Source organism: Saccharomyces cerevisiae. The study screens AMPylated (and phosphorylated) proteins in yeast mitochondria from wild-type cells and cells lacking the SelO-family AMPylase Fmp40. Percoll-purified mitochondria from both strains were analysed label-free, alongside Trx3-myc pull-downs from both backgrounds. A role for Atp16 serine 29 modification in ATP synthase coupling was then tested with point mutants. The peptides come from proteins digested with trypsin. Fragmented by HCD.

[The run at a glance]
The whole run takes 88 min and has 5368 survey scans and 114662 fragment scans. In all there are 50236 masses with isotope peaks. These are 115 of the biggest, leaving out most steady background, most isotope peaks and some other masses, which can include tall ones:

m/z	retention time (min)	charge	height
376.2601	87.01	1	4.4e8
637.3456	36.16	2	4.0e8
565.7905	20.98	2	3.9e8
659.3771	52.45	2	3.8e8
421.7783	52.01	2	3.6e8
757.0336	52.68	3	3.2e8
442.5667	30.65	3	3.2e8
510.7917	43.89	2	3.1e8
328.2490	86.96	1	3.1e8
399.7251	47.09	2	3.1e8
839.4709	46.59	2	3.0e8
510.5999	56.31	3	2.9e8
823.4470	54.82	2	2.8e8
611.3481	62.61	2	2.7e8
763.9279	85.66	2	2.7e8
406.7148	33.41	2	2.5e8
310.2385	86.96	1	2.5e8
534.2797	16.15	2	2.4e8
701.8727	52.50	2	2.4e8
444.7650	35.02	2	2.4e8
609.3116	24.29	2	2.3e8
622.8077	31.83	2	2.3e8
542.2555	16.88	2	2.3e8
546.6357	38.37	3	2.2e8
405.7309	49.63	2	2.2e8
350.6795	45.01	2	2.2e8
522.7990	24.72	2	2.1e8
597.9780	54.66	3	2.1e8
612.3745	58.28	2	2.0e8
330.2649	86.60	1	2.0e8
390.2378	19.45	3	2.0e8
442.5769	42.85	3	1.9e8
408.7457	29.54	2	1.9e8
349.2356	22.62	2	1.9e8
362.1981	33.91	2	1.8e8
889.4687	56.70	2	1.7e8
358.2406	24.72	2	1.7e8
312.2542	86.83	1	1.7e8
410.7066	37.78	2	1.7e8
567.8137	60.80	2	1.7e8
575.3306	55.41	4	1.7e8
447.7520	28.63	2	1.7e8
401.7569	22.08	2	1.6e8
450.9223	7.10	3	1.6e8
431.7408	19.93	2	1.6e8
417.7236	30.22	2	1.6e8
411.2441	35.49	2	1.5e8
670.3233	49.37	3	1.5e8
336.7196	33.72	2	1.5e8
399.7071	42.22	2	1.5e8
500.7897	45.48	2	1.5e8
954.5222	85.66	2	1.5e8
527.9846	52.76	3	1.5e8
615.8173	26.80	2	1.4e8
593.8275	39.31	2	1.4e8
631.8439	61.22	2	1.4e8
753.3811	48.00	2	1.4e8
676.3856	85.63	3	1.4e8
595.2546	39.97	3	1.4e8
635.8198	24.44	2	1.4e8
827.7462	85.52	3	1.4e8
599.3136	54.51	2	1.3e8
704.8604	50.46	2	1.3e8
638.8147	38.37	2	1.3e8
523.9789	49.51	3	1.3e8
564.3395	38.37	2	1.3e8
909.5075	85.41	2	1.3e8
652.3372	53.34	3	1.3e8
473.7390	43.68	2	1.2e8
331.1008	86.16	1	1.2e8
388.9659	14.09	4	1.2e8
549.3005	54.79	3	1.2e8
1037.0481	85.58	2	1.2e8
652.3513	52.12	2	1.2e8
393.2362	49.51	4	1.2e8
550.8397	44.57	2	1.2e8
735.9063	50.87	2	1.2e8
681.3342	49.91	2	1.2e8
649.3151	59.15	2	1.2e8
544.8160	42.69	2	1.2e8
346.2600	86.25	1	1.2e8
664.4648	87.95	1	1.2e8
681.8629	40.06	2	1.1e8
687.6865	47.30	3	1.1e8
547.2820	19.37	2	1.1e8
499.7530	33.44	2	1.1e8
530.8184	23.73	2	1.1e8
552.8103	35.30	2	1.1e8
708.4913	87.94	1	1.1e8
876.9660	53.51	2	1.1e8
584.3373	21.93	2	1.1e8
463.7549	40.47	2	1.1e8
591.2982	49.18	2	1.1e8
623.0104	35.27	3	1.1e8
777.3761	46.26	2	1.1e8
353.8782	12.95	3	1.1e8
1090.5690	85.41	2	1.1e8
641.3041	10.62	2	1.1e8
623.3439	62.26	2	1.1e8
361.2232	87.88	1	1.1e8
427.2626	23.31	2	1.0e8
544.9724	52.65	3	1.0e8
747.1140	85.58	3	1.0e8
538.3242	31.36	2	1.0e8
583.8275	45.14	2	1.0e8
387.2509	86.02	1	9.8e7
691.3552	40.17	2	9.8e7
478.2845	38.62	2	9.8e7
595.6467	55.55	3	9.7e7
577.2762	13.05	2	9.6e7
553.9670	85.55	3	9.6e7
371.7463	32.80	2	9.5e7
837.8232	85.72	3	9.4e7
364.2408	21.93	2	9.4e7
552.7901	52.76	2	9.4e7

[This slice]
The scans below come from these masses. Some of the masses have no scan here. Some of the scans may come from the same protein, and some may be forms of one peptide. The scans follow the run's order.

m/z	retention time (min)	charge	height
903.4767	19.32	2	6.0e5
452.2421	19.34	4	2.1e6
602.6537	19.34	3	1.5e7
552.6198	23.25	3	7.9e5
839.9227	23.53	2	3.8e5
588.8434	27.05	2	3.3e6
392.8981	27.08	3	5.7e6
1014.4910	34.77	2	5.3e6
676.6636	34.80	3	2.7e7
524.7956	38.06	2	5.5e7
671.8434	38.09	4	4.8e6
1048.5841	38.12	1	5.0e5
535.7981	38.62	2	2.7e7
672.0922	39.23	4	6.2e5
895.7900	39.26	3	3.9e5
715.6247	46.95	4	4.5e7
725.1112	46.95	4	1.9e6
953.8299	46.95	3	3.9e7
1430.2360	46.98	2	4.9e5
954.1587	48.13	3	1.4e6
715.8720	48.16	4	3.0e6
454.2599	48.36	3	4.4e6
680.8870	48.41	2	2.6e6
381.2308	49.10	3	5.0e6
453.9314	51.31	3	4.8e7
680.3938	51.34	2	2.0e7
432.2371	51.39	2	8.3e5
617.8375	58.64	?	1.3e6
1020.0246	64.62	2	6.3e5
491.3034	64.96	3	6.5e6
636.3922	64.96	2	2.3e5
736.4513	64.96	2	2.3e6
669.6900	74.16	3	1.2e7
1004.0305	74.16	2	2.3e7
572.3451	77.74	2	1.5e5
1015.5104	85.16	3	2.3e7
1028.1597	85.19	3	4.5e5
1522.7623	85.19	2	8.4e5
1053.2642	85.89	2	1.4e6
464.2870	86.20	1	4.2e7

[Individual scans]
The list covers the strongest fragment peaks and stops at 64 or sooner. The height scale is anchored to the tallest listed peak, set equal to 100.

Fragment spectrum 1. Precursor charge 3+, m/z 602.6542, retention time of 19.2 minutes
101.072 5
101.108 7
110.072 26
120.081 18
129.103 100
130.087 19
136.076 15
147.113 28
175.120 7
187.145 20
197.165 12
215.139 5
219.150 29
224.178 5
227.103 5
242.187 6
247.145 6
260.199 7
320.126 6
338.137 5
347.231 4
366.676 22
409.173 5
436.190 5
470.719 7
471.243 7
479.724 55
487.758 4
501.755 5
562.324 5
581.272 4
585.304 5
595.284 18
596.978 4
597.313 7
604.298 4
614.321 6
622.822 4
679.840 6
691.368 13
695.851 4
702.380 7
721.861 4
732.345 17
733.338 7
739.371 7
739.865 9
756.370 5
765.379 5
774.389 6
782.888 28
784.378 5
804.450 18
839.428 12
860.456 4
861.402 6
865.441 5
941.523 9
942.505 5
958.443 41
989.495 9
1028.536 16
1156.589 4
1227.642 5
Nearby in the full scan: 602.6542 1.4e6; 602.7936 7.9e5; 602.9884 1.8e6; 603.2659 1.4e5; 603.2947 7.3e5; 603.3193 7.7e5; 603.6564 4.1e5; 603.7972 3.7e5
Peak identities:
101.072 Imm-Q
101.108 a1
110.072 Imm-H
129.103 y1-H2O
130.087 y1-NH3
136.076 Imm-Y
147.113 y1
224.178 b2-H2O
242.187 b2
260.199 y2
320.126 internal-SSY-H2O
338.137 internal-SSY
347.231 y3
409.173 internal-SSYA
501.755 b9 2+
562.324 y5
596.978 precursor-NH3 3+
597.313 precursor-NH3 3+ isotope
614.321 y11 2+
622.822 b11 2+
679.840 b12 2+
691.368 y6
695.851 y12 2+
721.861 b13-NH3 2+
739.371 y13 2+
765.379 b14-NH3 2+
782.888 y14 2+
804.450 y7
839.428 y15 2+
865.441 b8
941.523 y8
1028.536 y9
1156.589 y10
1227.642 y11
Likeliest peptide: KLSSYAQSHLENTSIK
Confidence in the match: secure
Source protein: Rotenone-insensitive NADH-ubiquinone oxidoreductase, mitochondrial (NDI1, P32340)

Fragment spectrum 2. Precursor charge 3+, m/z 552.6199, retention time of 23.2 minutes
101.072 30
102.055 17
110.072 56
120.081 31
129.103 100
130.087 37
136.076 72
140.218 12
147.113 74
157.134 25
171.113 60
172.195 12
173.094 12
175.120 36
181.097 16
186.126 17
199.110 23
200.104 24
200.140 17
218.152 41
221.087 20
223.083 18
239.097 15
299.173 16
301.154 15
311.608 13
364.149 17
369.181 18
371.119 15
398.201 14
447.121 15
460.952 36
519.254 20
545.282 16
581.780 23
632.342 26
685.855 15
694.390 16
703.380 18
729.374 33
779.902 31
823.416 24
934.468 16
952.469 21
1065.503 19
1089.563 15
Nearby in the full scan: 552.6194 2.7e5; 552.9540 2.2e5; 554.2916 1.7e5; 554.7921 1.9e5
Peak identities:
101.072 Imm-Q
102.055 Imm-E
110.072 Imm-H
129.103 y1-H2O
130.087 y1-NH3
136.076 Imm-Y
147.113 y1
171.113 a2
173.094 internal-TA
181.097 b2-H2O
199.110 b2
200.104 internal-AQ
200.140 y2-H2O
218.152 y2
299.173 internal-AQV
301.154 internal-TAQ
364.149 internal-AEY
398.201 b4
581.780 b11 2+
694.390 y6
729.374 y13 2+
779.902 y14 2+
823.416 y7
934.468 y8-NH3
Likeliest peptide: PTAQVAHQEAEYLAK
Confidence in the match: secure
Source protein: Rotenone-insensitive NADH-ubiquinone oxidoreductase, mitochondrial (NDI1, P32340)

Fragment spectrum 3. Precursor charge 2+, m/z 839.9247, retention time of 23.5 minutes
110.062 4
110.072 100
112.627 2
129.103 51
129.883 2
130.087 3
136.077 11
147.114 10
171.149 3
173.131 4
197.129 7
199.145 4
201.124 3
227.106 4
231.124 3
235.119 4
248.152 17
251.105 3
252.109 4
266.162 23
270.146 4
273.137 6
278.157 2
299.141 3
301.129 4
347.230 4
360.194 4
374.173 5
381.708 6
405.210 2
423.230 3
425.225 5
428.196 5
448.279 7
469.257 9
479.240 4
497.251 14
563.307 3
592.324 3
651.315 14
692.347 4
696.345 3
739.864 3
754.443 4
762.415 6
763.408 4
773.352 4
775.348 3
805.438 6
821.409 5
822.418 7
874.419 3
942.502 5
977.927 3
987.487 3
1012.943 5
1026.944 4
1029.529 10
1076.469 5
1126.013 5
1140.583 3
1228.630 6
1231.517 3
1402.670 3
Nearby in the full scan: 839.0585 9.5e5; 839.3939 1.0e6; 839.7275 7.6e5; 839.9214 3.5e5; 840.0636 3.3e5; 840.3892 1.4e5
Peak identities:
110.072 Imm-H
129.103 y1-H2O
130.087 y1-NH3
136.077 Imm-Y
147.114 y1
173.131 a2
201.124 b2
251.105 internal-SY
270.146 b3-H2O
347.230 y3
448.279 y4
563.307 y5
692.347 y6
696.345 y12 2+
739.864 y13 2+
805.438 y7
874.419 b8
942.502 y8
987.487 b9
1029.529 y9
1228.630 y11
Likeliest peptide: LSSYAQSHLEN[+0.9840]TSIK
Confidence in the match: secure
Source protein: Rotenone-insensitive NADH-ubiquinone oxidoreductase, mitochondrial (NDI1, P32340)

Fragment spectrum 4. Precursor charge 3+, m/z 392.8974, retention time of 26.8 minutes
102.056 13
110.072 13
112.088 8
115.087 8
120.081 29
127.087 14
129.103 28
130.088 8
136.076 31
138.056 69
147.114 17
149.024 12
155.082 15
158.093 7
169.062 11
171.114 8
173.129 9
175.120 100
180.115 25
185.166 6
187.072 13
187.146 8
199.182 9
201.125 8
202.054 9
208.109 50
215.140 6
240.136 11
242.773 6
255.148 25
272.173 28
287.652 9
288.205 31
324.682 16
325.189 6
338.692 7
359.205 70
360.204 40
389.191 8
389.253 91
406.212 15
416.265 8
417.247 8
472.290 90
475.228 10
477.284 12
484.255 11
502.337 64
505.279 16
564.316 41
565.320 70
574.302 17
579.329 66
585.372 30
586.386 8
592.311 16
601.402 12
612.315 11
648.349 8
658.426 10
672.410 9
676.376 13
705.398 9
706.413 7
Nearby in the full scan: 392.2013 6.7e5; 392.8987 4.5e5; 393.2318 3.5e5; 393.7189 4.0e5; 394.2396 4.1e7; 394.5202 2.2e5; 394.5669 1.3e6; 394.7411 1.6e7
Peak identities:
112.088 Imm-R-NH3
136.076 Imm-Y
158.093 y1-NH3
175.120 y1
255.148 y2-NH3
272.173 y2
287.652 b5-H2O 2+
359.205 y3
406.212 b3
472.290 y4
477.284 a4
505.279 b4
564.316 a5
574.302 b5-H2O
585.372 y5
592.311 b5
672.410 y6
705.398 b6
Likeliest peptide: KYNVSIISPR
Confidence in the match: secure
Source protein: Rotenone-insensitive NADH-ubiquinone oxidoreductase, mitochondrial (NDI1, P32340)

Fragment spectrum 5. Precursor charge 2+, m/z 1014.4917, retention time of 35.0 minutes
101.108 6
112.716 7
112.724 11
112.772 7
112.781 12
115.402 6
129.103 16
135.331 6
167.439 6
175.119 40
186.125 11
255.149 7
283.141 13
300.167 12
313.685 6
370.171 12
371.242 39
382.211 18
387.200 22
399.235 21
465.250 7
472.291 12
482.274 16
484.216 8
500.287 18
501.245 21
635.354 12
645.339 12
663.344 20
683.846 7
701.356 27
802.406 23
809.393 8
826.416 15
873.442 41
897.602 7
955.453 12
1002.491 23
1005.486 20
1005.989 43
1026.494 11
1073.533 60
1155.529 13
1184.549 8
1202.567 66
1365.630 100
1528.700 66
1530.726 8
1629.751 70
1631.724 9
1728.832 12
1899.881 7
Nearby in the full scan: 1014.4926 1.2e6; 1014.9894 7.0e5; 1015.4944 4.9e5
Peak identities:
101.108 a1
175.119 y1
186.125 b2
283.141 b3-NH3
300.167 b3
370.171 y3-NH3
371.242 a4
382.211 b4-NH3
387.200 y3
399.235 b4
472.291 a5
482.274 b5-H2O
484.216 y4-NH3
500.287 b5
501.245 y4
635.354 a6
645.339 b6-H2O
663.344 b6
701.356 y6
802.406 y7
809.393 b7-NH3
826.416 b7
873.442 y8
955.453 b8
1002.491 y9
1005.486 precursor-H2O 2+
1005.989 precursor-NH3 2+
1026.494 b9
1073.533 y10
1155.529 b10
1184.549 y11-H2O
1202.567 y11
1365.630 y12
1528.700 y13
1629.751 y14
1728.832 y15
1899.881 y17
Likeliest peptide: KGNVTYYEAEATSINPDR
Confidence in the match: secure
Source protein: Rotenone-insensitive NADH-ubiquinone oxidoreductase, mitochondrial (NDI1, P32340)

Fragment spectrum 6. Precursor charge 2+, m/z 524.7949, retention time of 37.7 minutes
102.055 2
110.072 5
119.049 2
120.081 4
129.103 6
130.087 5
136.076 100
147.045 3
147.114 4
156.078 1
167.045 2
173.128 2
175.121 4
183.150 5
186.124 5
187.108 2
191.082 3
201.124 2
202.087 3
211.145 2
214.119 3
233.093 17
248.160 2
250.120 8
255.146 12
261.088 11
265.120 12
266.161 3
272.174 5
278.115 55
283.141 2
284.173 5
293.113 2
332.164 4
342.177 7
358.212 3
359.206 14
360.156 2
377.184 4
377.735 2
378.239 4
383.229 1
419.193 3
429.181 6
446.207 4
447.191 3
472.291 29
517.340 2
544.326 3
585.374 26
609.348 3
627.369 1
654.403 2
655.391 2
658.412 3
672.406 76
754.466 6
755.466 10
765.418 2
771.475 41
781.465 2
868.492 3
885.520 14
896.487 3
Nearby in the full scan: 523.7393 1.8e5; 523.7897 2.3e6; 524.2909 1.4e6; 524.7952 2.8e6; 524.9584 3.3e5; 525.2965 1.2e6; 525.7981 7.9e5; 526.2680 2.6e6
Against scan 4, the neutral mass is about 128.10 Da lighter. Recurring here: scan 4's y1, y2, y3, y4, y5 and y6. Shifted by that mass: that scan's b3 to 278.115 (b2 here), b4 to 377.184 (b3 here).
Peak identities:
136.076 Imm-Y
173.128 internal-SI-CO
175.121 y1
186.124 internal-NV-CO
187.108 internal-VS
201.124 internal-SI
214.119 internal-NV
250.120 a2
255.146 y2-NH3
261.088 b2-NH3
272.174 y2
278.115 b2
342.177 y3-NH3
359.206 y3
360.156 b3-NH3
377.184 b3
446.207 b4-H2O
447.191 b4-NH3
472.291 y4
585.374 y5
654.403 y6-H2O
672.406 y6
771.475 y7
868.492 y8-NH3
885.520 y8
Likeliest peptide: YNVSIISPR
Confidence in the match: secure
Source protein: Rotenone-insensitive NADH-ubiquinone oxidoreductase, mitochondrial (NDI1, P32340)

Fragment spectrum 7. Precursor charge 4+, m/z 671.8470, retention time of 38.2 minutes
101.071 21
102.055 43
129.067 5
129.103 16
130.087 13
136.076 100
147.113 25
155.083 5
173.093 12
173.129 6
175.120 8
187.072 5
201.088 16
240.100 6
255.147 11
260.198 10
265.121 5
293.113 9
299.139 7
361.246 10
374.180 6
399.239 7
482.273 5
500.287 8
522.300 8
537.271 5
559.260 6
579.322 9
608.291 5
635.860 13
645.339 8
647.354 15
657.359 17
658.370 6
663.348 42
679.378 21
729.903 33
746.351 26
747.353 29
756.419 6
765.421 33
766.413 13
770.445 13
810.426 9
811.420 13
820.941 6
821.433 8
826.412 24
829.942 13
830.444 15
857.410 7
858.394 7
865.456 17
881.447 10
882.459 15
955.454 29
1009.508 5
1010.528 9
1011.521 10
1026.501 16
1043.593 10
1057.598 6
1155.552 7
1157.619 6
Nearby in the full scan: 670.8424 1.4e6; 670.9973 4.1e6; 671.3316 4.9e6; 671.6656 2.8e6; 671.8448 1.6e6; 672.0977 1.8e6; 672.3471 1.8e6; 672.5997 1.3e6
Against scan 5, the neutral mass is about 656.39 Da heavier. The peaks in common include that scan's b4, b5, b6, b7, b8, b9 and b10. Moved by the same mass: that scan's y3 to 1043.593 (y9 here), y4 to 1157.619 (y10 here).
Peak identities:
102.055 Imm-E
129.103 y1-H2O
130.087 y1-NH3
136.076 Imm-Y
147.113 y1
155.083 internal-AT-H2O
173.093 internal-AT
201.088 internal-EA
260.198 y2
265.121 internal-TY
293.113 internal-YE
361.246 y3
399.239 b4
482.273 b5-H2O
500.287 b5
522.300 y9 2+
579.322 y10 2+
635.860 y11 2+
645.339 b6-H2O
658.370 y6-NH3
663.348 b6
679.378 y12 2+
729.903 y13 2+
756.419 y14-H2O 2+
765.421 y14 2+
820.941 y15-H2O 2+
821.433 y15-NH3 2+
826.412 b7
829.942 y15 2+
830.444 y15 2+ isotope
865.456 y16 2+
955.454 b8
1011.521 y18 2+
1026.501 b9
1043.593 y9
1155.552 b10
1157.619 y10
Likeliest peptide: KGNVTYYEAEATSINPDRNTVTIK
Confidence in the match: secure
Source protein: Rotenone-insensitive NADH-ubiquinone oxidoreductase, mitochondrial (NDI1, P32340)

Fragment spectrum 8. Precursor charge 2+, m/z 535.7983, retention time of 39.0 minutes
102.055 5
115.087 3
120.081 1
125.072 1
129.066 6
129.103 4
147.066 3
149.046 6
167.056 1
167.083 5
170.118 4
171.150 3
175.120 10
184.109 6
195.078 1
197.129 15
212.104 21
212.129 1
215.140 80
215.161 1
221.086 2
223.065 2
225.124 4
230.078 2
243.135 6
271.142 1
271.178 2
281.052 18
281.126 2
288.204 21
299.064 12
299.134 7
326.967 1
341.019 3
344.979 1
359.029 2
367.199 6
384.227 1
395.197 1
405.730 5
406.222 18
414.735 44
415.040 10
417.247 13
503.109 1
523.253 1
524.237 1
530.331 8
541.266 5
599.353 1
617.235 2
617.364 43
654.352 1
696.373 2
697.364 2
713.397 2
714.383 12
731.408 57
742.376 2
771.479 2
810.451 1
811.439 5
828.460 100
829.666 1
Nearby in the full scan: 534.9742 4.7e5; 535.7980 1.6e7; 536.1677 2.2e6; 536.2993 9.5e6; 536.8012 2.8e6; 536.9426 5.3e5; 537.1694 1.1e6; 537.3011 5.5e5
Peak identities:
102.055 a1
175.120 y1
184.109 internal-PN-CO
212.104 internal-PN
215.140 a2
225.124 b2-H2O
243.135 b2
271.178 y2-NH3
281.126 internal-PNS-H2O
288.204 y2
299.134 internal-PNS
405.730 y7-H2O 2+
406.222 y7-NH3 2+
414.735 y7 2+
417.247 y3
523.253 b5-H2O
524.237 b5-NH3
530.331 y4
541.266 b5
599.353 y5-H2O
617.364 y5
654.352 b6
713.397 y6-H2O
714.383 y6-NH3
731.408 y6
810.451 y7-H2O
811.439 y7-NH3
828.460 y7
Likeliest peptide: EIPNSLEIR
Confidence in the match: secure
Source protein: Rotenone-insensitive NADH-ubiquinone oxidoreductase, mitochondrial (NDI1, P32340)

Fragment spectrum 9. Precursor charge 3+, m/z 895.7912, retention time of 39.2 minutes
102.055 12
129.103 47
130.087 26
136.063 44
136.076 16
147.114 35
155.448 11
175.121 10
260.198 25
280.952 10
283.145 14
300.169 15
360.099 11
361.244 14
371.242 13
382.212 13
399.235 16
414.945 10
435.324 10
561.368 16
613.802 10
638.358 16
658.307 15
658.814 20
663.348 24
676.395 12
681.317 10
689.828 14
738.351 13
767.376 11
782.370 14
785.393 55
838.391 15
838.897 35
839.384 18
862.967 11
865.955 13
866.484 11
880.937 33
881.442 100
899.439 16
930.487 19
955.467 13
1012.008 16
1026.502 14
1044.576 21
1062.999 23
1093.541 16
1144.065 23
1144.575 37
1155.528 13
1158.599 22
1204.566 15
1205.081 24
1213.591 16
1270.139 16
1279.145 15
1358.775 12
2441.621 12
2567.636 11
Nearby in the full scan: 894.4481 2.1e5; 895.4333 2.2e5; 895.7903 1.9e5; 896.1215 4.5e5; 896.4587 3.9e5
Relative to scan 7, the neutral mass is about 0.99 Da heavier. The peaks in common include scan 7's b4, b6, b8, b9, b10, y1, y2 and y3. Moved by the same mass, divided by the ion's charge: that scan's y9 to 1044.576, y10 to 1158.599, y16 2+ to 865.955, y18 2+ to 1012.008.
Peak identities:
102.055 Imm-E
129.103 y1-H2O
130.087 y1-NH3
136.076 Imm-Y
147.114 y1
260.198 y2
283.145 b3-NH3
300.169 b3
361.244 y3
371.242 a4
382.212 b4-NH3
399.235 b4
561.368 y5
613.802 b11 2+
663.348 b6
676.395 y6
865.955 y16 2+
930.487 y17 2+
955.467 b8
1012.008 y18 2+
1026.502 b9
1044.576 y9
1062.999 b19 2+
1093.541 y19 2+
1144.065 y20 2+
1144.575 y20 2+ isotope
1155.528 b10
1158.599 y10
1204.566 b22-H2O 2+
1205.081 b22-NH3 2+
1213.591 b22 2+
1270.139 b23 2+
1279.145 y23 2+
Likeliest peptide: KGNVTYYEAEATSINPDRN[+0.9840]TVTIK
Confidence in the match: secure
Source protein: Rotenone-insensitive NADH-ubiquinone oxidoreductase, mitochondrial (NDI1, P32340)

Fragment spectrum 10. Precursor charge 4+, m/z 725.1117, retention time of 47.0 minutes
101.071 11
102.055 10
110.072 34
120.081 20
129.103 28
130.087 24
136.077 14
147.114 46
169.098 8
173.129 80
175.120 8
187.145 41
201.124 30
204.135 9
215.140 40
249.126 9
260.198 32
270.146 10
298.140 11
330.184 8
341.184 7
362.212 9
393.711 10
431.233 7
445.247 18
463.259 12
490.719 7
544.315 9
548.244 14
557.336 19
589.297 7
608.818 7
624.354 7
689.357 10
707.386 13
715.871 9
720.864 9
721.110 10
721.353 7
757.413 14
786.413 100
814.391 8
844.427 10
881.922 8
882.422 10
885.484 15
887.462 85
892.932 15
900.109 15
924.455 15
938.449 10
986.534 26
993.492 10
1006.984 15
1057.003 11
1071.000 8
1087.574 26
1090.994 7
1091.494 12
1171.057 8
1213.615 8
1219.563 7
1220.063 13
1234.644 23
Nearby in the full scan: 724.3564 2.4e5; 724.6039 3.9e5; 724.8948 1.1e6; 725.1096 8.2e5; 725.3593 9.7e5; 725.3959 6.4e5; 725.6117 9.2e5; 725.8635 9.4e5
Peak identities:
101.071 Imm-Q
102.055 Imm-E
110.072 Imm-H
129.103 y1-H2O
130.087 y1-NH3
136.077 Imm-Y
147.114 y1
173.129 a2
201.124 b2
260.198 y2
270.146 b3-H2O
298.140 internal-AEP
341.184 b4-H2O
557.336 y5
720.864 precursor-NH3 4+
721.110 precursor-NH3 4+ isotope
757.413 y7
881.922 b16 2+
882.422 b16 2+ isotope
885.484 y8
938.449 b17 2+
1006.984 b18 2+
1071.000 b19 2+
1171.057 b21 2+
1219.563 b22 2+
1220.063 b22 2+ isotope
Likeliest peptide: SLSAVSQLYQPENHLGLHQAEPAEIK plus a calcium ion in place of two protons (+37.947 Da), site not determined
Confidence in the match: uncertain
Source protein: Rotenone-insensitive NADH-ubiquinone oxidoreductase, mitochondrial (NDI1, P32340), if the peptide is right

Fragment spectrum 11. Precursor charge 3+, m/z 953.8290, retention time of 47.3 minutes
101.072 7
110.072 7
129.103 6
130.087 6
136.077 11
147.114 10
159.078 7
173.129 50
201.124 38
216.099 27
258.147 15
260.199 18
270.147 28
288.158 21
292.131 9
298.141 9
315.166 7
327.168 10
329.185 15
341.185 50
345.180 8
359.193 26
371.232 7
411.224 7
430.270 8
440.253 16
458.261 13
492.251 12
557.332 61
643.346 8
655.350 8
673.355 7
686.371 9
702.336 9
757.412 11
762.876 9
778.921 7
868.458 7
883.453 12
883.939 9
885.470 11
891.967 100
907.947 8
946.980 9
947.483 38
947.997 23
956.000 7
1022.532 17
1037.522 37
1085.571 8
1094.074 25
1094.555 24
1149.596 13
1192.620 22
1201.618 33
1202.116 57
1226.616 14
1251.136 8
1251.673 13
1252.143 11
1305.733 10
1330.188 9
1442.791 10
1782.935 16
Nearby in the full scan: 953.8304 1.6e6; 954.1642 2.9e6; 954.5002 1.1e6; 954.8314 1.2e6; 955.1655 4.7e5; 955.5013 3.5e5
Peak identities:
101.072 Imm-Q
110.072 Imm-H
129.103 y1-H2O
130.087 y1-NH3
136.077 Imm-Y
147.114 y1
159.078 internal-SA
173.129 a2
201.124 b2
216.099 internal-SQ
258.147 internal-SAV
260.199 y2
270.147 b3-H2O
288.158 b3
292.131 internal-YQ
298.141 internal-AEP
315.166 internal-VSQ
329.185 internal-SQL
341.185 b4-H2O
345.180 internal-SAVS
359.193 b4
371.232 y3-H2O
411.224 internal-PAEI
430.270 a5
440.253 b5-H2O
458.261 b5
492.251 internal-SQLY
557.332 y5
655.350 b7-H2O
673.355 b7
686.371 y6
757.412 y7
778.921 y14 2+
868.458 y8-NH3
883.453 y16-NH3 2+
885.470 y8
891.967 y16 2+
946.980 y17-H2O 2+
947.483 y17-NH3 2+
956.000 y17 2+
1022.532 y9
1037.522 y18 2+
1085.571 y19-NH3 2+
1094.074 y19 2+
1149.596 y20-NH3 2+
1192.620 y11
1201.618 y21 2+
1202.116 y21 2+ isotope
1251.136 y22 2+
1305.733 y12
1330.188 y24 2+
1442.791 y13
1782.935 y16
Likeliest peptide: SLSAVSQLYQPENHLGLHQAEPAEIK
Confidence in the match: secure
Source protein: Rotenone-insensitive NADH-ubiquinone oxidoreductase, mitochondrial (NDI1, P32340)

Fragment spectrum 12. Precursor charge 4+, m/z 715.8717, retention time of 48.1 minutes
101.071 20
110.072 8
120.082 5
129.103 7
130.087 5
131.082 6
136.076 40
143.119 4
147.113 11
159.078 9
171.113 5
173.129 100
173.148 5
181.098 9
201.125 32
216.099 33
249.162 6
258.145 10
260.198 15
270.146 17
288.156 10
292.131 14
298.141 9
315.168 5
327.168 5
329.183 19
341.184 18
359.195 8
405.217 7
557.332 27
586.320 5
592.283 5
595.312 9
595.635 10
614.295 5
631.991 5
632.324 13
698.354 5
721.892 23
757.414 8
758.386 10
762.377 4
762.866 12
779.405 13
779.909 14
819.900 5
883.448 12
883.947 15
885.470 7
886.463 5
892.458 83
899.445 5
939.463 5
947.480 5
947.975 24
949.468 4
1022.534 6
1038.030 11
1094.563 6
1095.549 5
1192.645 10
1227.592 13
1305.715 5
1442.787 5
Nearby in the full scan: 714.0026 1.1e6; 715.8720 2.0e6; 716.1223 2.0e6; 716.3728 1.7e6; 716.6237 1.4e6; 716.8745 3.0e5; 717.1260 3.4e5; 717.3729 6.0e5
Compared with scan 11, this peptide measures about 0.99 Da heavier. Shared peaks include that scan's y2, y5, y7, y8, y9, y11, y12 and y13. Moved by the same mass, divided by the ion's charge: scan 11's y14 2+ to 779.405, y16 2+ to 892.458, y18 2+ to 1038.030, y19 2+ to 1094.563.
Peak identities:
101.071 Imm-Q
110.072 Imm-H
129.103 y1-H2O
130.087 y1-NH3
131.082 internal-SA-CO
136.076 Imm-Y
143.119 internal-AV-CO
147.113 y1
159.078 internal-SA
171.113 internal-AV
173.129 a2
201.125 b2
216.099 internal-SQ
258.145 internal-SAV
260.198 y2
270.146 b3-H2O
288.156 b3
292.131 internal-YQ
298.141 internal-AEP
315.168 internal-VSQ
329.183 internal-SQL
341.184 b4-H2O
359.195 b4
405.217 internal-QLY
557.332 y5
595.312 y16 3+
721.892 y13 2+
757.414 y7
779.405 y14 2+
779.909 y14 2+ isotope
883.448 y16-H2O 2+
883.947 y16-NH3 2+
885.470 y8
892.458 y16 2+
947.480 y17-H2O 2+
947.975 y17-NH3 2+
1022.534 y9
1038.030 y18 2+
1094.563 y19 2+
1192.645 y11
1305.715 y12
1442.787 y13
Likeliest peptide: SLSAVSQLYQPEN[+0.9840]HLGLHQAEPAEIK
Confidence in the match: secure
Source protein: Rotenone-insensitive NADH-ubiquinone oxidoreductase, mitochondrial (NDI1, P32340)

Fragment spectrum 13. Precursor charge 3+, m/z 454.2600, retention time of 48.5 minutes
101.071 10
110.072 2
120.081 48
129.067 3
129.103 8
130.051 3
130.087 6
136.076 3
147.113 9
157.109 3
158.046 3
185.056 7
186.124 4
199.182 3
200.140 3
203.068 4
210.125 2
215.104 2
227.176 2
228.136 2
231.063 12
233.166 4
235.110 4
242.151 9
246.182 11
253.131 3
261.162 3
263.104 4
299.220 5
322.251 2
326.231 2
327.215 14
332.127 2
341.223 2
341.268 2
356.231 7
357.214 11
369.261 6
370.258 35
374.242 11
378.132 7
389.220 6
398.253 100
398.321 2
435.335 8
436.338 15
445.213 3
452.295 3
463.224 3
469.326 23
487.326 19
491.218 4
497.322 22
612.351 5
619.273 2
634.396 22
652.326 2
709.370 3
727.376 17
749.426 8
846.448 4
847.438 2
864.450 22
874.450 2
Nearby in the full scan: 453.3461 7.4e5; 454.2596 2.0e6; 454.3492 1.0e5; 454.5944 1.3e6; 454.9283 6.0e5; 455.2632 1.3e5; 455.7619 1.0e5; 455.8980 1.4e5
Peak identities:
101.071 Imm-Q
120.081 Imm-F
129.103 y1-H2O
130.087 y1-NH3
147.113 y1
200.140 internal-QV-CO
203.068 internal-N[+0.9840]D-CO
215.104 internal-VN[+0.9840]
228.136 internal-QV
231.063 internal-N[+0.9840]D
233.166 internal-FL-CO
235.110 internal-DF-CO
242.151 internal-LQ
246.182 y2
261.162 internal-FL
263.104 internal-DF
299.220 a3
327.215 b3
341.223 internal-LQV
356.231 y3-H2O
357.214 y3-NH3
370.258 a4
374.242 y3
378.132 internal-N[+0.9840]DF
389.220 internal-FLQ
398.253 b4
469.326 a5
487.326 y4
491.218 internal-N[+0.9840]DFL
497.322 b5
612.351 b6
634.396 y5
709.370 b7-H2O
727.376 b7
749.426 y6
846.448 y7-H2O
864.450 y7
874.450 b8
Likeliest peptide: RGLAVN[+0.9840]DFLQVK
Confidence in the match: secure
Source protein: Rotenone-insensitive NADH-ubiquinone oxidoreductase, mitochondrial (NDI1, P32340)

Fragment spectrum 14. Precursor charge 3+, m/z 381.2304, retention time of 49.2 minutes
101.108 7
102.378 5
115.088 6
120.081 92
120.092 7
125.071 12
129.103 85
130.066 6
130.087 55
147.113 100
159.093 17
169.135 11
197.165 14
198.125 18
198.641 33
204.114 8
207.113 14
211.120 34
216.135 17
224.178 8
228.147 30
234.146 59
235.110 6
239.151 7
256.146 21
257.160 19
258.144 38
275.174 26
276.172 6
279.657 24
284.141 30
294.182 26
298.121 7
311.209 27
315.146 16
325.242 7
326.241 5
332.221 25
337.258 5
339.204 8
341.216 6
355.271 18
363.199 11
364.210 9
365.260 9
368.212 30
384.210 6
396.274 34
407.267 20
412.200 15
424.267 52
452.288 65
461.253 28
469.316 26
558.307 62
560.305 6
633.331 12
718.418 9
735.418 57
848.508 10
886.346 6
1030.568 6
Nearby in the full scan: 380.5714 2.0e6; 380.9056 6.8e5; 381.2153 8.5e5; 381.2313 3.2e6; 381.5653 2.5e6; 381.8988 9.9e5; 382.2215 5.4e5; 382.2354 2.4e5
Peak identities:
101.108 Imm-K
120.081 Imm-F
129.103 y1-H2O
130.087 y1-NH3
147.113 y1
211.120 b2-NH3
228.147 b2
276.172 y2-H2O
294.182 y2
368.212 b7 2+
396.274 a4
407.267 y3
424.267 b4
718.418 y6
735.418 b7
848.508 b8
Likeliest peptide: ARPVIT[-18.0106]DLFK
Confidence in the match: uncertain
Runners-up: ARPVITD[-18.0106]LFK, outside chance
Too few site-determining ions to place the modification firmly.
Source protein: Rotenone-insensitive NADH-ubiquinone oxidoreductase, mitochondrial (NDI1, P32340)

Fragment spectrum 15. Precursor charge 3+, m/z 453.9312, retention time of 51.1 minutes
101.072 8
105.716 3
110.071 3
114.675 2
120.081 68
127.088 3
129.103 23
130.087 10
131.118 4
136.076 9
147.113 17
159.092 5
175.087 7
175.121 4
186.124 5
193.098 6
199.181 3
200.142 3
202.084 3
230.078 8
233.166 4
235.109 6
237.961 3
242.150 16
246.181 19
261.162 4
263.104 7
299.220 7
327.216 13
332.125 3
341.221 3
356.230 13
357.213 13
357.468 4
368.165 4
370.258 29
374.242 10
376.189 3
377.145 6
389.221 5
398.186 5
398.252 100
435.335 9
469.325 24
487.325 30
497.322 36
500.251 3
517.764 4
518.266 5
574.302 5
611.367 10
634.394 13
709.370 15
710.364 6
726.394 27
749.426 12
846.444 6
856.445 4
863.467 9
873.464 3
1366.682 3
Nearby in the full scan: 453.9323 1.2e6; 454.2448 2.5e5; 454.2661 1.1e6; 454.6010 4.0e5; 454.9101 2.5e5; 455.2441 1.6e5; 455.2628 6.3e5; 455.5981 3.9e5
Relative to scan 13, this peptide measures about 0.99 Da lighter. Shared peaks include that scan's b4, b5, y1, y2, y3, y4, y5 and y6. Shifted by that mass: that scan's b6 to 611.367, b7 to 726.394, b8 to 873.464, y7 to 863.467.
Peak identities:
101.072 Imm-Q
120.081 Imm-F
129.103 y1-H2O
130.087 y1-NH3
147.113 y1
202.084 internal-ND-CO
230.078 internal-ND
233.166 internal-FL-CO
235.109 internal-DF-CO
242.150 internal-LQ
246.181 y2
261.162 internal-FL
263.104 internal-DF
299.220 a3
327.216 b3
341.221 internal-LQV
356.230 y3-H2O
357.213 y3-NH3
370.258 a4
374.242 y3
376.189 internal-DFL
377.145 internal-NDF
389.221 internal-FLQ
398.252 b4
469.325 a5
487.325 y4
497.322 b5
611.367 b6
634.394 y5
709.370 b7-NH3
726.394 b7
749.426 y6
846.444 y7-NH3
856.445 b8-NH3
863.467 y7
873.464 b8
Likeliest peptide: RGLAVNDFLQVK
Confidence in the match: secure
Source protein: Rotenone-insensitive NADH-ubiquinone oxidoreductase, mitochondrial (NDI1, P32340)

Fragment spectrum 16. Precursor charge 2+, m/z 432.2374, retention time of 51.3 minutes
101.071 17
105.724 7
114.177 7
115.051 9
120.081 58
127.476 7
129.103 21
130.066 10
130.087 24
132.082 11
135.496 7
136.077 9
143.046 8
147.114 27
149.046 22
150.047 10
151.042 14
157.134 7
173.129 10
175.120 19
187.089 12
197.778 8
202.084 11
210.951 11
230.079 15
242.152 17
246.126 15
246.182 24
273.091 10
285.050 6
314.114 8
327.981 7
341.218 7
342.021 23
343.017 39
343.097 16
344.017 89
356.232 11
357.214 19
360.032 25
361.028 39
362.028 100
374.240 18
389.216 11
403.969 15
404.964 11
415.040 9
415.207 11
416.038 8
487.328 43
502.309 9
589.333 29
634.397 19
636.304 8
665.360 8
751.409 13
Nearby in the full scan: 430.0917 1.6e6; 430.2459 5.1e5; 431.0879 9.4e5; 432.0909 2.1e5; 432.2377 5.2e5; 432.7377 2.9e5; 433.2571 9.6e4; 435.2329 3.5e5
Against scan 15, the neutral mass is about 496.31 Da lighter. The peaks in common include that scan's y1, y2, y3, y4 and y5. Shifted by that mass: scan 15's b7 to 230.079 (b2 here).
Peak identities:
101.071 Imm-Q
120.081 Imm-F
129.103 y1-H2O
130.087 y1-NH3
147.114 y1
202.084 a2
230.079 b2
246.182 y2
341.218 internal-LQV
356.232 y3-H2O
357.214 y3-NH3
374.240 y3
487.328 y4
634.397 y5
Likeliest peptide: NDFLQVK
Confidence in the match: secure
Source protein: Rotenone-insensitive NADH-ubiquinone oxidoreductase, mitochondrial (NDI1, P32340)

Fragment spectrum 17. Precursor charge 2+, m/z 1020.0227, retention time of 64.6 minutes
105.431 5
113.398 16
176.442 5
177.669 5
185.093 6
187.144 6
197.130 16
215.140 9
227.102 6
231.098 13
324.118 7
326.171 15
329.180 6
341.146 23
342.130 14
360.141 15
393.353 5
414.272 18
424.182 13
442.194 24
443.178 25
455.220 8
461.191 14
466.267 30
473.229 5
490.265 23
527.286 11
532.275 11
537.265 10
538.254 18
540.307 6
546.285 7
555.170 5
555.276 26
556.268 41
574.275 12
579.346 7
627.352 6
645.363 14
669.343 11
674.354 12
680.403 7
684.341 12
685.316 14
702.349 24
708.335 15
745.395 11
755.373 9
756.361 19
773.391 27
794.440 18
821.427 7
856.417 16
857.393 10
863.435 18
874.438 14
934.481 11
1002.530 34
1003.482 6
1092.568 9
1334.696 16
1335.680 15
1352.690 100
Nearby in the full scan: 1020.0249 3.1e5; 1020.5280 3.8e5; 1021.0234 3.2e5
Peak identities:
187.144 a2
197.130 b2-H2O
215.140 b2
326.171 b3-H2O
342.130 internal-TEE-H2O
360.141 internal-TEE
455.220 b4-H2O
461.191 internal-TEET
473.229 b4
490.265 y5
532.275 internal-PYGTL
556.268 b5-H2O
574.275 b5
645.363 internal-PYGTLI
669.343 b6-H2O
708.335 y6
821.427 y7
1092.568 y10
1334.696 y12-H2O
1335.680 y12-NH3
1352.690 y12
Likeliest peptide: ITEETIPYGTLIW[+31.9898]ATGNK
Confidence in the match: probable
Source protein: Rotenone-insensitive NADH-ubiquinone oxidoreductase, mitochondrial (NDI1, P32340)

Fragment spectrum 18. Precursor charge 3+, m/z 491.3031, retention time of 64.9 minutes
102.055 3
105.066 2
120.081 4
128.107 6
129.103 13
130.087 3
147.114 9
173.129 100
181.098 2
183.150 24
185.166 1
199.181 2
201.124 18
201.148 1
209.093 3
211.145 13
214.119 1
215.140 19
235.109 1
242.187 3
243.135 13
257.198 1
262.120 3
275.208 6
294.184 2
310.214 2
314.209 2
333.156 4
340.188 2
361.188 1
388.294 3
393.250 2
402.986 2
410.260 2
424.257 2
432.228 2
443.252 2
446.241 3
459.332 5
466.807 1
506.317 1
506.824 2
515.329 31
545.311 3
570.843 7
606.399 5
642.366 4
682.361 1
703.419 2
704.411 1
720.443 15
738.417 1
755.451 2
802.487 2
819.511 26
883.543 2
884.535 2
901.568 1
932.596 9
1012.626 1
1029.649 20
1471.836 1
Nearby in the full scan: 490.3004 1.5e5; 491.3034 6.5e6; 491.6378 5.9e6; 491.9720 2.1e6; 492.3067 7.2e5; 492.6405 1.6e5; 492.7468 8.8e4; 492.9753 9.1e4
Peak identities:
102.055 Imm-E
120.081 Imm-F
129.103 y1-H2O
130.087 y1-NH3
147.114 y1
173.129 a2
183.150 internal-PI-CO
201.124 b2
211.145 internal-PI
214.119 internal-VN
215.140 internal-IE-CO
242.187 internal-LK
243.135 internal-IE
257.198 y2-H2O
262.120 internal-NF
275.208 y2
310.214 internal-PIV
314.209 b3
333.156 internal-NFA
340.188 internal-IEP
361.188 internal-VNF
388.294 y3
410.260 y7 2+
424.257 internal-PIVN
432.228 internal-VNFA
443.252 b4
446.241 internal-NFAL
459.332 y4
466.807 y8 2+
515.329 y9 2+
570.843 y10-H2O 2+
606.399 y5
642.366 internal-PIVNFA
703.419 y6-NH3
720.443 y6
802.487 y7-NH3
819.511 y7
932.596 y8
1012.626 y9-NH3
1029.649 y9
Likeliest peptide: SIIEPIVNFALKK
Confidence in the match: secure
Source protein: Rotenone-insensitive NADH-ubiquinone oxidoreductase, mitochondrial (NDI1, P32340)

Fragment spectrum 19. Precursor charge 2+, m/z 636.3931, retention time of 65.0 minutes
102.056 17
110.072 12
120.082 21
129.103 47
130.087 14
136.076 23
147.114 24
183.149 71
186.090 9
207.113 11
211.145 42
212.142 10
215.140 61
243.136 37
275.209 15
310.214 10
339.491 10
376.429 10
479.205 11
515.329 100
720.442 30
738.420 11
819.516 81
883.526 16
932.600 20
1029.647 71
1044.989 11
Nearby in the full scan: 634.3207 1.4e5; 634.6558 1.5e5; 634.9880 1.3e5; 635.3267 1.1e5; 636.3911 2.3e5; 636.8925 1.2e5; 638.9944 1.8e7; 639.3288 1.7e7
Relative to scan 18, the neutral mass is about 200.12 Da lighter. The two peak together, so the shorter may have broken off the longer in the ion source. The peaks in common include that scan's y1, y2, y6, y7, y8, y9 and y9 2+. Moved by the same mass: that scan's b4 to 243.136 (b2 here).
Peak identities:
102.056 Imm-E
120.082 Imm-F
129.103 y1-H2O
130.087 y1-NH3
147.114 y1
183.149 internal-PI-CO
211.145 internal-PI
215.140 a2
243.136 b2
275.209 y2
310.214 internal-PIV
515.329 y9 2+
720.442 y6
819.516 y7
932.600 y8
1029.647 y9
Likeliest peptide: IEPIVNFALKK
Confidence in the match: secure
Source protein: Rotenone-insensitive NADH-ubiquinone oxidoreductase, mitochondrial (NDI1, P32340)

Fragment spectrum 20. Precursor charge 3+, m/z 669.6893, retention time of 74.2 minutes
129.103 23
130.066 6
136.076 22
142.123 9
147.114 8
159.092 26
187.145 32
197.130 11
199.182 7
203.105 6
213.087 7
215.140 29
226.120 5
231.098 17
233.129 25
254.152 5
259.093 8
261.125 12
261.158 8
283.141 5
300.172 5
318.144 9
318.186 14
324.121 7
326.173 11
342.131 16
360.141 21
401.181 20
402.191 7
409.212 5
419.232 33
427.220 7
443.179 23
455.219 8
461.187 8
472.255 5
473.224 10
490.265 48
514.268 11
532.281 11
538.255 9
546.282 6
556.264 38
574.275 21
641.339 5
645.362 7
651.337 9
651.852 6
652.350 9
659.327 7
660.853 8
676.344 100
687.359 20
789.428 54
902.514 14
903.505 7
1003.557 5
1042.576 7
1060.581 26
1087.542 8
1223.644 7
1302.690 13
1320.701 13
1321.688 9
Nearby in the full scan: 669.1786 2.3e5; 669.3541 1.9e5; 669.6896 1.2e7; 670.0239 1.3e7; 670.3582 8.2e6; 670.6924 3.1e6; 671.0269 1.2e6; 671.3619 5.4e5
Compared with scan 17, this peptide measures about 31.98 Da lighter. Recurring here: that scan's b2, b4, b5 and y5. Shifted by that mass: that scan's y6 to 676.344, y7 to 789.428, y10 to 1060.581, y12 to 1320.701.
Peak identities:
129.103 y1-H2O
136.076 Imm-Y
147.114 y1
159.092 Imm-W
187.145 a2
197.130 b2-H2O
203.105 internal-TE-CO
213.087 internal-TE-H2O
215.140 b2
231.098 internal-TE
233.129 internal-PY-CO
259.093 internal-EE
261.125 internal-PY
261.158 y2
300.172 internal-IW
318.144 internal-PYG
326.173 b3-H2O
342.131 internal-TEE-H2O
360.141 internal-TEE
419.232 y4
455.219 b4-H2O
461.187 internal-TEET
472.255 y5-H2O
473.224 b4
490.265 y5
532.281 internal-PYGTL
546.282 a5
556.264 b5-H2O
574.275 b5
645.362 internal-PYGTLI
651.852 y12-H2O 2+
652.350 y12-H2O 2+ isotope
660.853 y12 2+
676.344 y6
687.359 b6
789.428 y7
902.514 y8
1003.557 y9
1042.576 y10-H2O
1060.581 y10
1087.542 b10-H2O
1223.644 y11
1302.690 y12-H2O
1320.701 y12
Likeliest peptide: ITEETIPYGTLIWATGNK
Confidence in the match: secure
Source protein: Rotenone-insensitive NADH-ubiquinone oxidoreductase, mitochondrial (NDI1, P32340)

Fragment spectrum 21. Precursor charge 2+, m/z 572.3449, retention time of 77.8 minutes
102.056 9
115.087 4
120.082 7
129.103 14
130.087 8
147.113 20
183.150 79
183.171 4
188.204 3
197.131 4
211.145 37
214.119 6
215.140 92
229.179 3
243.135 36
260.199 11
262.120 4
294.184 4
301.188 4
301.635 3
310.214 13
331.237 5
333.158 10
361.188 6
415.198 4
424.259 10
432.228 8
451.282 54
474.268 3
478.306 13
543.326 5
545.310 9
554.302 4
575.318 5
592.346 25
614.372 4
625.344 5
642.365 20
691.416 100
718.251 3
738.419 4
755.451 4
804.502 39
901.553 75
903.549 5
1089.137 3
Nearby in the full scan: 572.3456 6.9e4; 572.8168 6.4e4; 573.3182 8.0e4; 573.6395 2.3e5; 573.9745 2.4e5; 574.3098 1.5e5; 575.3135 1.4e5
Against scan 19, the neutral mass is about 128.10 Da lighter. Shared peaks include scan 19's b2 and y1. Shifted by that mass, divided by the ion's charge: scan 19's y6 to 592.346 (y5 here), y7 to 691.416 (y6 here), y8 to 804.502 (y7 here), y9 to 901.553 (y8 here), y9 2+ to 451.282 (y8 2+ here).
Peak identities:
102.056 Imm-E
120.082 Imm-F
129.103 y1-H2O
130.087 y1-NH3
147.113 y1
183.150 internal-PI-CO
211.145 internal-PI
214.119 internal-VN
215.140 a2
243.135 b2
260.199 y2
262.120 internal-NF
310.214 internal-PIV
331.237 y3
333.158 internal-NFA
361.188 internal-VNF
424.259 internal-PIVN
432.228 internal-VNFA
451.282 y8 2+
478.306 y4
575.318 y5-NH3
592.346 y5
642.365 internal-PIVNFA
691.416 y6
804.502 y7
901.553 y8
Likeliest peptide: IEPIVNFALK
Confidence in the match: secure
Source protein: Rotenone-insensitive NADH-ubiquinone oxidoreductase, mitochondrial (NDI1, P32340)

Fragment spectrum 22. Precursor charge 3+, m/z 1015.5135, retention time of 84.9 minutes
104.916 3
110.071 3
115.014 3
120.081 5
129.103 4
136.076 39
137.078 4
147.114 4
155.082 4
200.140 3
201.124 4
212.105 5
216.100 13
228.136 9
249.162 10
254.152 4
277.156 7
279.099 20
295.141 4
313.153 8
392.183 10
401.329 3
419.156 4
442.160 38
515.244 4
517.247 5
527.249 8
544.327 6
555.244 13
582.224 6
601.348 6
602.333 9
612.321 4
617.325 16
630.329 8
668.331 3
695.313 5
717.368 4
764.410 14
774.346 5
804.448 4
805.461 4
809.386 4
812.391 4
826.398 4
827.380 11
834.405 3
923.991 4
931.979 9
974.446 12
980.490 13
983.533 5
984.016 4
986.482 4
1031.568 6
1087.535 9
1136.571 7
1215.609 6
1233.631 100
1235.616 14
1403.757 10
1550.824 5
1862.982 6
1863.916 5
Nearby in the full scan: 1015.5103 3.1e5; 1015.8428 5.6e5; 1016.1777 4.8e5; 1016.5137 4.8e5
Peak identities:
110.071 Imm-H
120.081 Imm-F
129.103 y1-H2O
136.076 Imm-Y
137.078 Imm-Y isotope
147.114 y1
155.082 internal-PG
201.124 internal-IS
212.105 internal-PN
216.100 internal-NT
228.136 internal-AVG
249.162 internal-YL-CO
254.152 internal-PGV
277.156 internal-YL
279.099 b2
295.141 internal-PNT-H2O
313.153 internal-PNT
392.183 internal-DYL
442.160 b3
517.247 internal-PNTFG
527.249 a4
544.327 y4
555.244 b4
601.348 y5
617.325 y11 2+
630.329 internal-PNTFGI
668.331 b5
764.410 y6
826.398 b7
931.979 y17 2+
980.490 y8
1136.571 y10
1215.609 y11-H2O
1233.631 y11
1403.757 y13
1550.824 y14
Likeliest peptide: YDYLISAVGAEPNTFGIPGVTDYGHFLK
Confidence in the match: secure
Source protein: Rotenone-insensitive NADH-ubiquinone oxidoreductase, mitochondrial (NDI1, P32340)

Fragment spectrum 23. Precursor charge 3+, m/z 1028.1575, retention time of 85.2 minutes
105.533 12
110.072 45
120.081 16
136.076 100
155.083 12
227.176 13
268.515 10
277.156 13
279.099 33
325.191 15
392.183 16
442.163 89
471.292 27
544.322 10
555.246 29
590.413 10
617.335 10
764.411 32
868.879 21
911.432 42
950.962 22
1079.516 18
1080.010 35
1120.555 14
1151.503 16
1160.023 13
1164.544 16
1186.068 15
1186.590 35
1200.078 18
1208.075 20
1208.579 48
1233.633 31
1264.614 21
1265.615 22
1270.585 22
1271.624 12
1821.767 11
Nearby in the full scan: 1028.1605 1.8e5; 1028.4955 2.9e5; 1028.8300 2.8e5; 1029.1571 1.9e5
Peak identities:
110.072 Imm-H
120.081 Imm-F
136.076 Imm-Y
155.083 internal-PG
227.176 internal-LI
277.156 internal-YL
279.099 b2
325.191 internal-GIPG
392.183 internal-DYL
442.163 b3
544.322 y4
555.246 b4
764.411 y6
1208.075 y23 2+
1208.579 y23 2+ isotope
1233.633 y11
1264.614 y24 2+
Likeliest peptide: YDYLISAVGAEPNTFGIPGVTDYGHFLK and a calcium ion in place of two protons (+37.947 Da), position not fixed by the fragments
Confidence in the match: uncertain
Source protein: Rotenone-insensitive NADH-ubiquinone oxidoreductase, mitochondrial (NDI1, P32340), if the peptide is right

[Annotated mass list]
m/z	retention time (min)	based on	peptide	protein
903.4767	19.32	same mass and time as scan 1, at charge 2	KLSSYAQSHLENTSIK	NDI1
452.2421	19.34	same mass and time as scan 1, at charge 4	KLSSYAQSHLENTSIK	NDI1
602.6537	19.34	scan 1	KLSSYAQSHLENTSIK	NDI1
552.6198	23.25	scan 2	PTAQVAHQEAEYLAK	NDI1
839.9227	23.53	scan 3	LSSYAQSHLEN[+0.9840]TSIK	NDI1
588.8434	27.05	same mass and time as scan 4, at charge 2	KYNVSIISPR	NDI1
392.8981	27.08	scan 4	KYNVSIISPR	NDI1
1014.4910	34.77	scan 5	KGNVTYYEAEATSINPDR	NDI1
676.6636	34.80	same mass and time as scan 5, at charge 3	KGNVTYYEAEATSINPDR	NDI1
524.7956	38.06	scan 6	YNVSIISPR	NDI1
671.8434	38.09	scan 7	KGNVTYYEAEATSINPDRNTVTIK	NDI1
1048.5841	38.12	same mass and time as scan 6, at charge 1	YNVSIISPR	NDI1
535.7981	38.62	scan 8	EIPNSLEIR	NDI1
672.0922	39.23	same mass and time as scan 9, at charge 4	KGNVTYYEAEATSINPDRN[+0.9840]TVTIK	NDI1
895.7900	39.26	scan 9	KGNVTYYEAEATSINPDRN[+0.9840]TVTIK	NDI1
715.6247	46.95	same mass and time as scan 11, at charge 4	SLSAVSQLYQPENHLGLHQAEPAEIK	NDI1
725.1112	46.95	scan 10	SLSAVSQLYQPENHLGLHQAEPAEIK plus a calcium ion in place of two protons (+37.947 Da), site not determined (only a guess)	NDI1, if the peptide is right
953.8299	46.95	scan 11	SLSAVSQLYQPENHLGLHQAEPAEIK	NDI1
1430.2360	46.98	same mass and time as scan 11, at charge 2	SLSAVSQLYQPENHLGLHQAEPAEIK	NDI1
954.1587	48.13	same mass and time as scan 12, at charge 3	SLSAVSQLYQPEN[+0.9840]HLGLHQAEPAEIK	NDI1
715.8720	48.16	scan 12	SLSAVSQLYQPEN[+0.9840]HLGLHQAEPAEIK	NDI1
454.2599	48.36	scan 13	RGLAVN[+0.9840]DFLQVK	NDI1
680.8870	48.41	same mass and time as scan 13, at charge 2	RGLAVN[+0.9840]DFLQVK	NDI1
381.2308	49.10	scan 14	ARPVIT[-18.0106]DLFK (site uncertain)	NDI1
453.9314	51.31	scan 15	RGLAVNDFLQVK	NDI1
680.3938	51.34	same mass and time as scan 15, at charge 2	RGLAVNDFLQVK	NDI1
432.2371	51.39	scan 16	NDFLQVK	NDI1
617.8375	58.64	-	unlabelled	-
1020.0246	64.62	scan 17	ITEETIPYGTLIW[+31.9898]ATGNK	NDI1
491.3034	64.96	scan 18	SIIEPIVNFALKK	NDI1
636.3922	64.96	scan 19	IEPIVNFALKK	NDI1
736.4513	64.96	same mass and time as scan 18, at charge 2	SIIEPIVNFALKK	NDI1
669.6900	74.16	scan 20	ITEETIPYGTLIWATGNK	NDI1
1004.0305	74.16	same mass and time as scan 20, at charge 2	ITEETIPYGTLIWATGNK	NDI1
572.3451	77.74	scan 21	IEPIVNFALK	NDI1
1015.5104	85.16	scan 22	YDYLISAVGAEPNTFGIPGVTDYGHFLK	NDI1
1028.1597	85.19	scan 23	YDYLISAVGAEPNTFGIPGVTDYGHFLK, carrying a calcium ion in place of two protons (+37.947 Da) at an undetermined site (only a guess)	NDI1, if the peptide is right
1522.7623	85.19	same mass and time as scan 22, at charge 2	YDYLISAVGAEPNTFGIPGVTDYGHFLK	NDI1
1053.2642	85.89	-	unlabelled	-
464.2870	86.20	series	likely an ethoxylated polymer, one of a series with steps of C2H4O	-

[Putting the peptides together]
- Scans 1, 2, 3, 4, 5, 6, 7, 8, 9, 11, 12, 13, 14, 15, 16, 17, 18, 19, 20, 21 and 22: 17 peptides of Rotenone-insensitive NADH-ubiquinone oxidoreductase, mitochondrial (NDI1, P32340). These scans cover residues 76-85, 106-205, 284-299, 325-352, 362-373 and 391-405 of its 513 residues. Scans 10 and 23 may belong here too.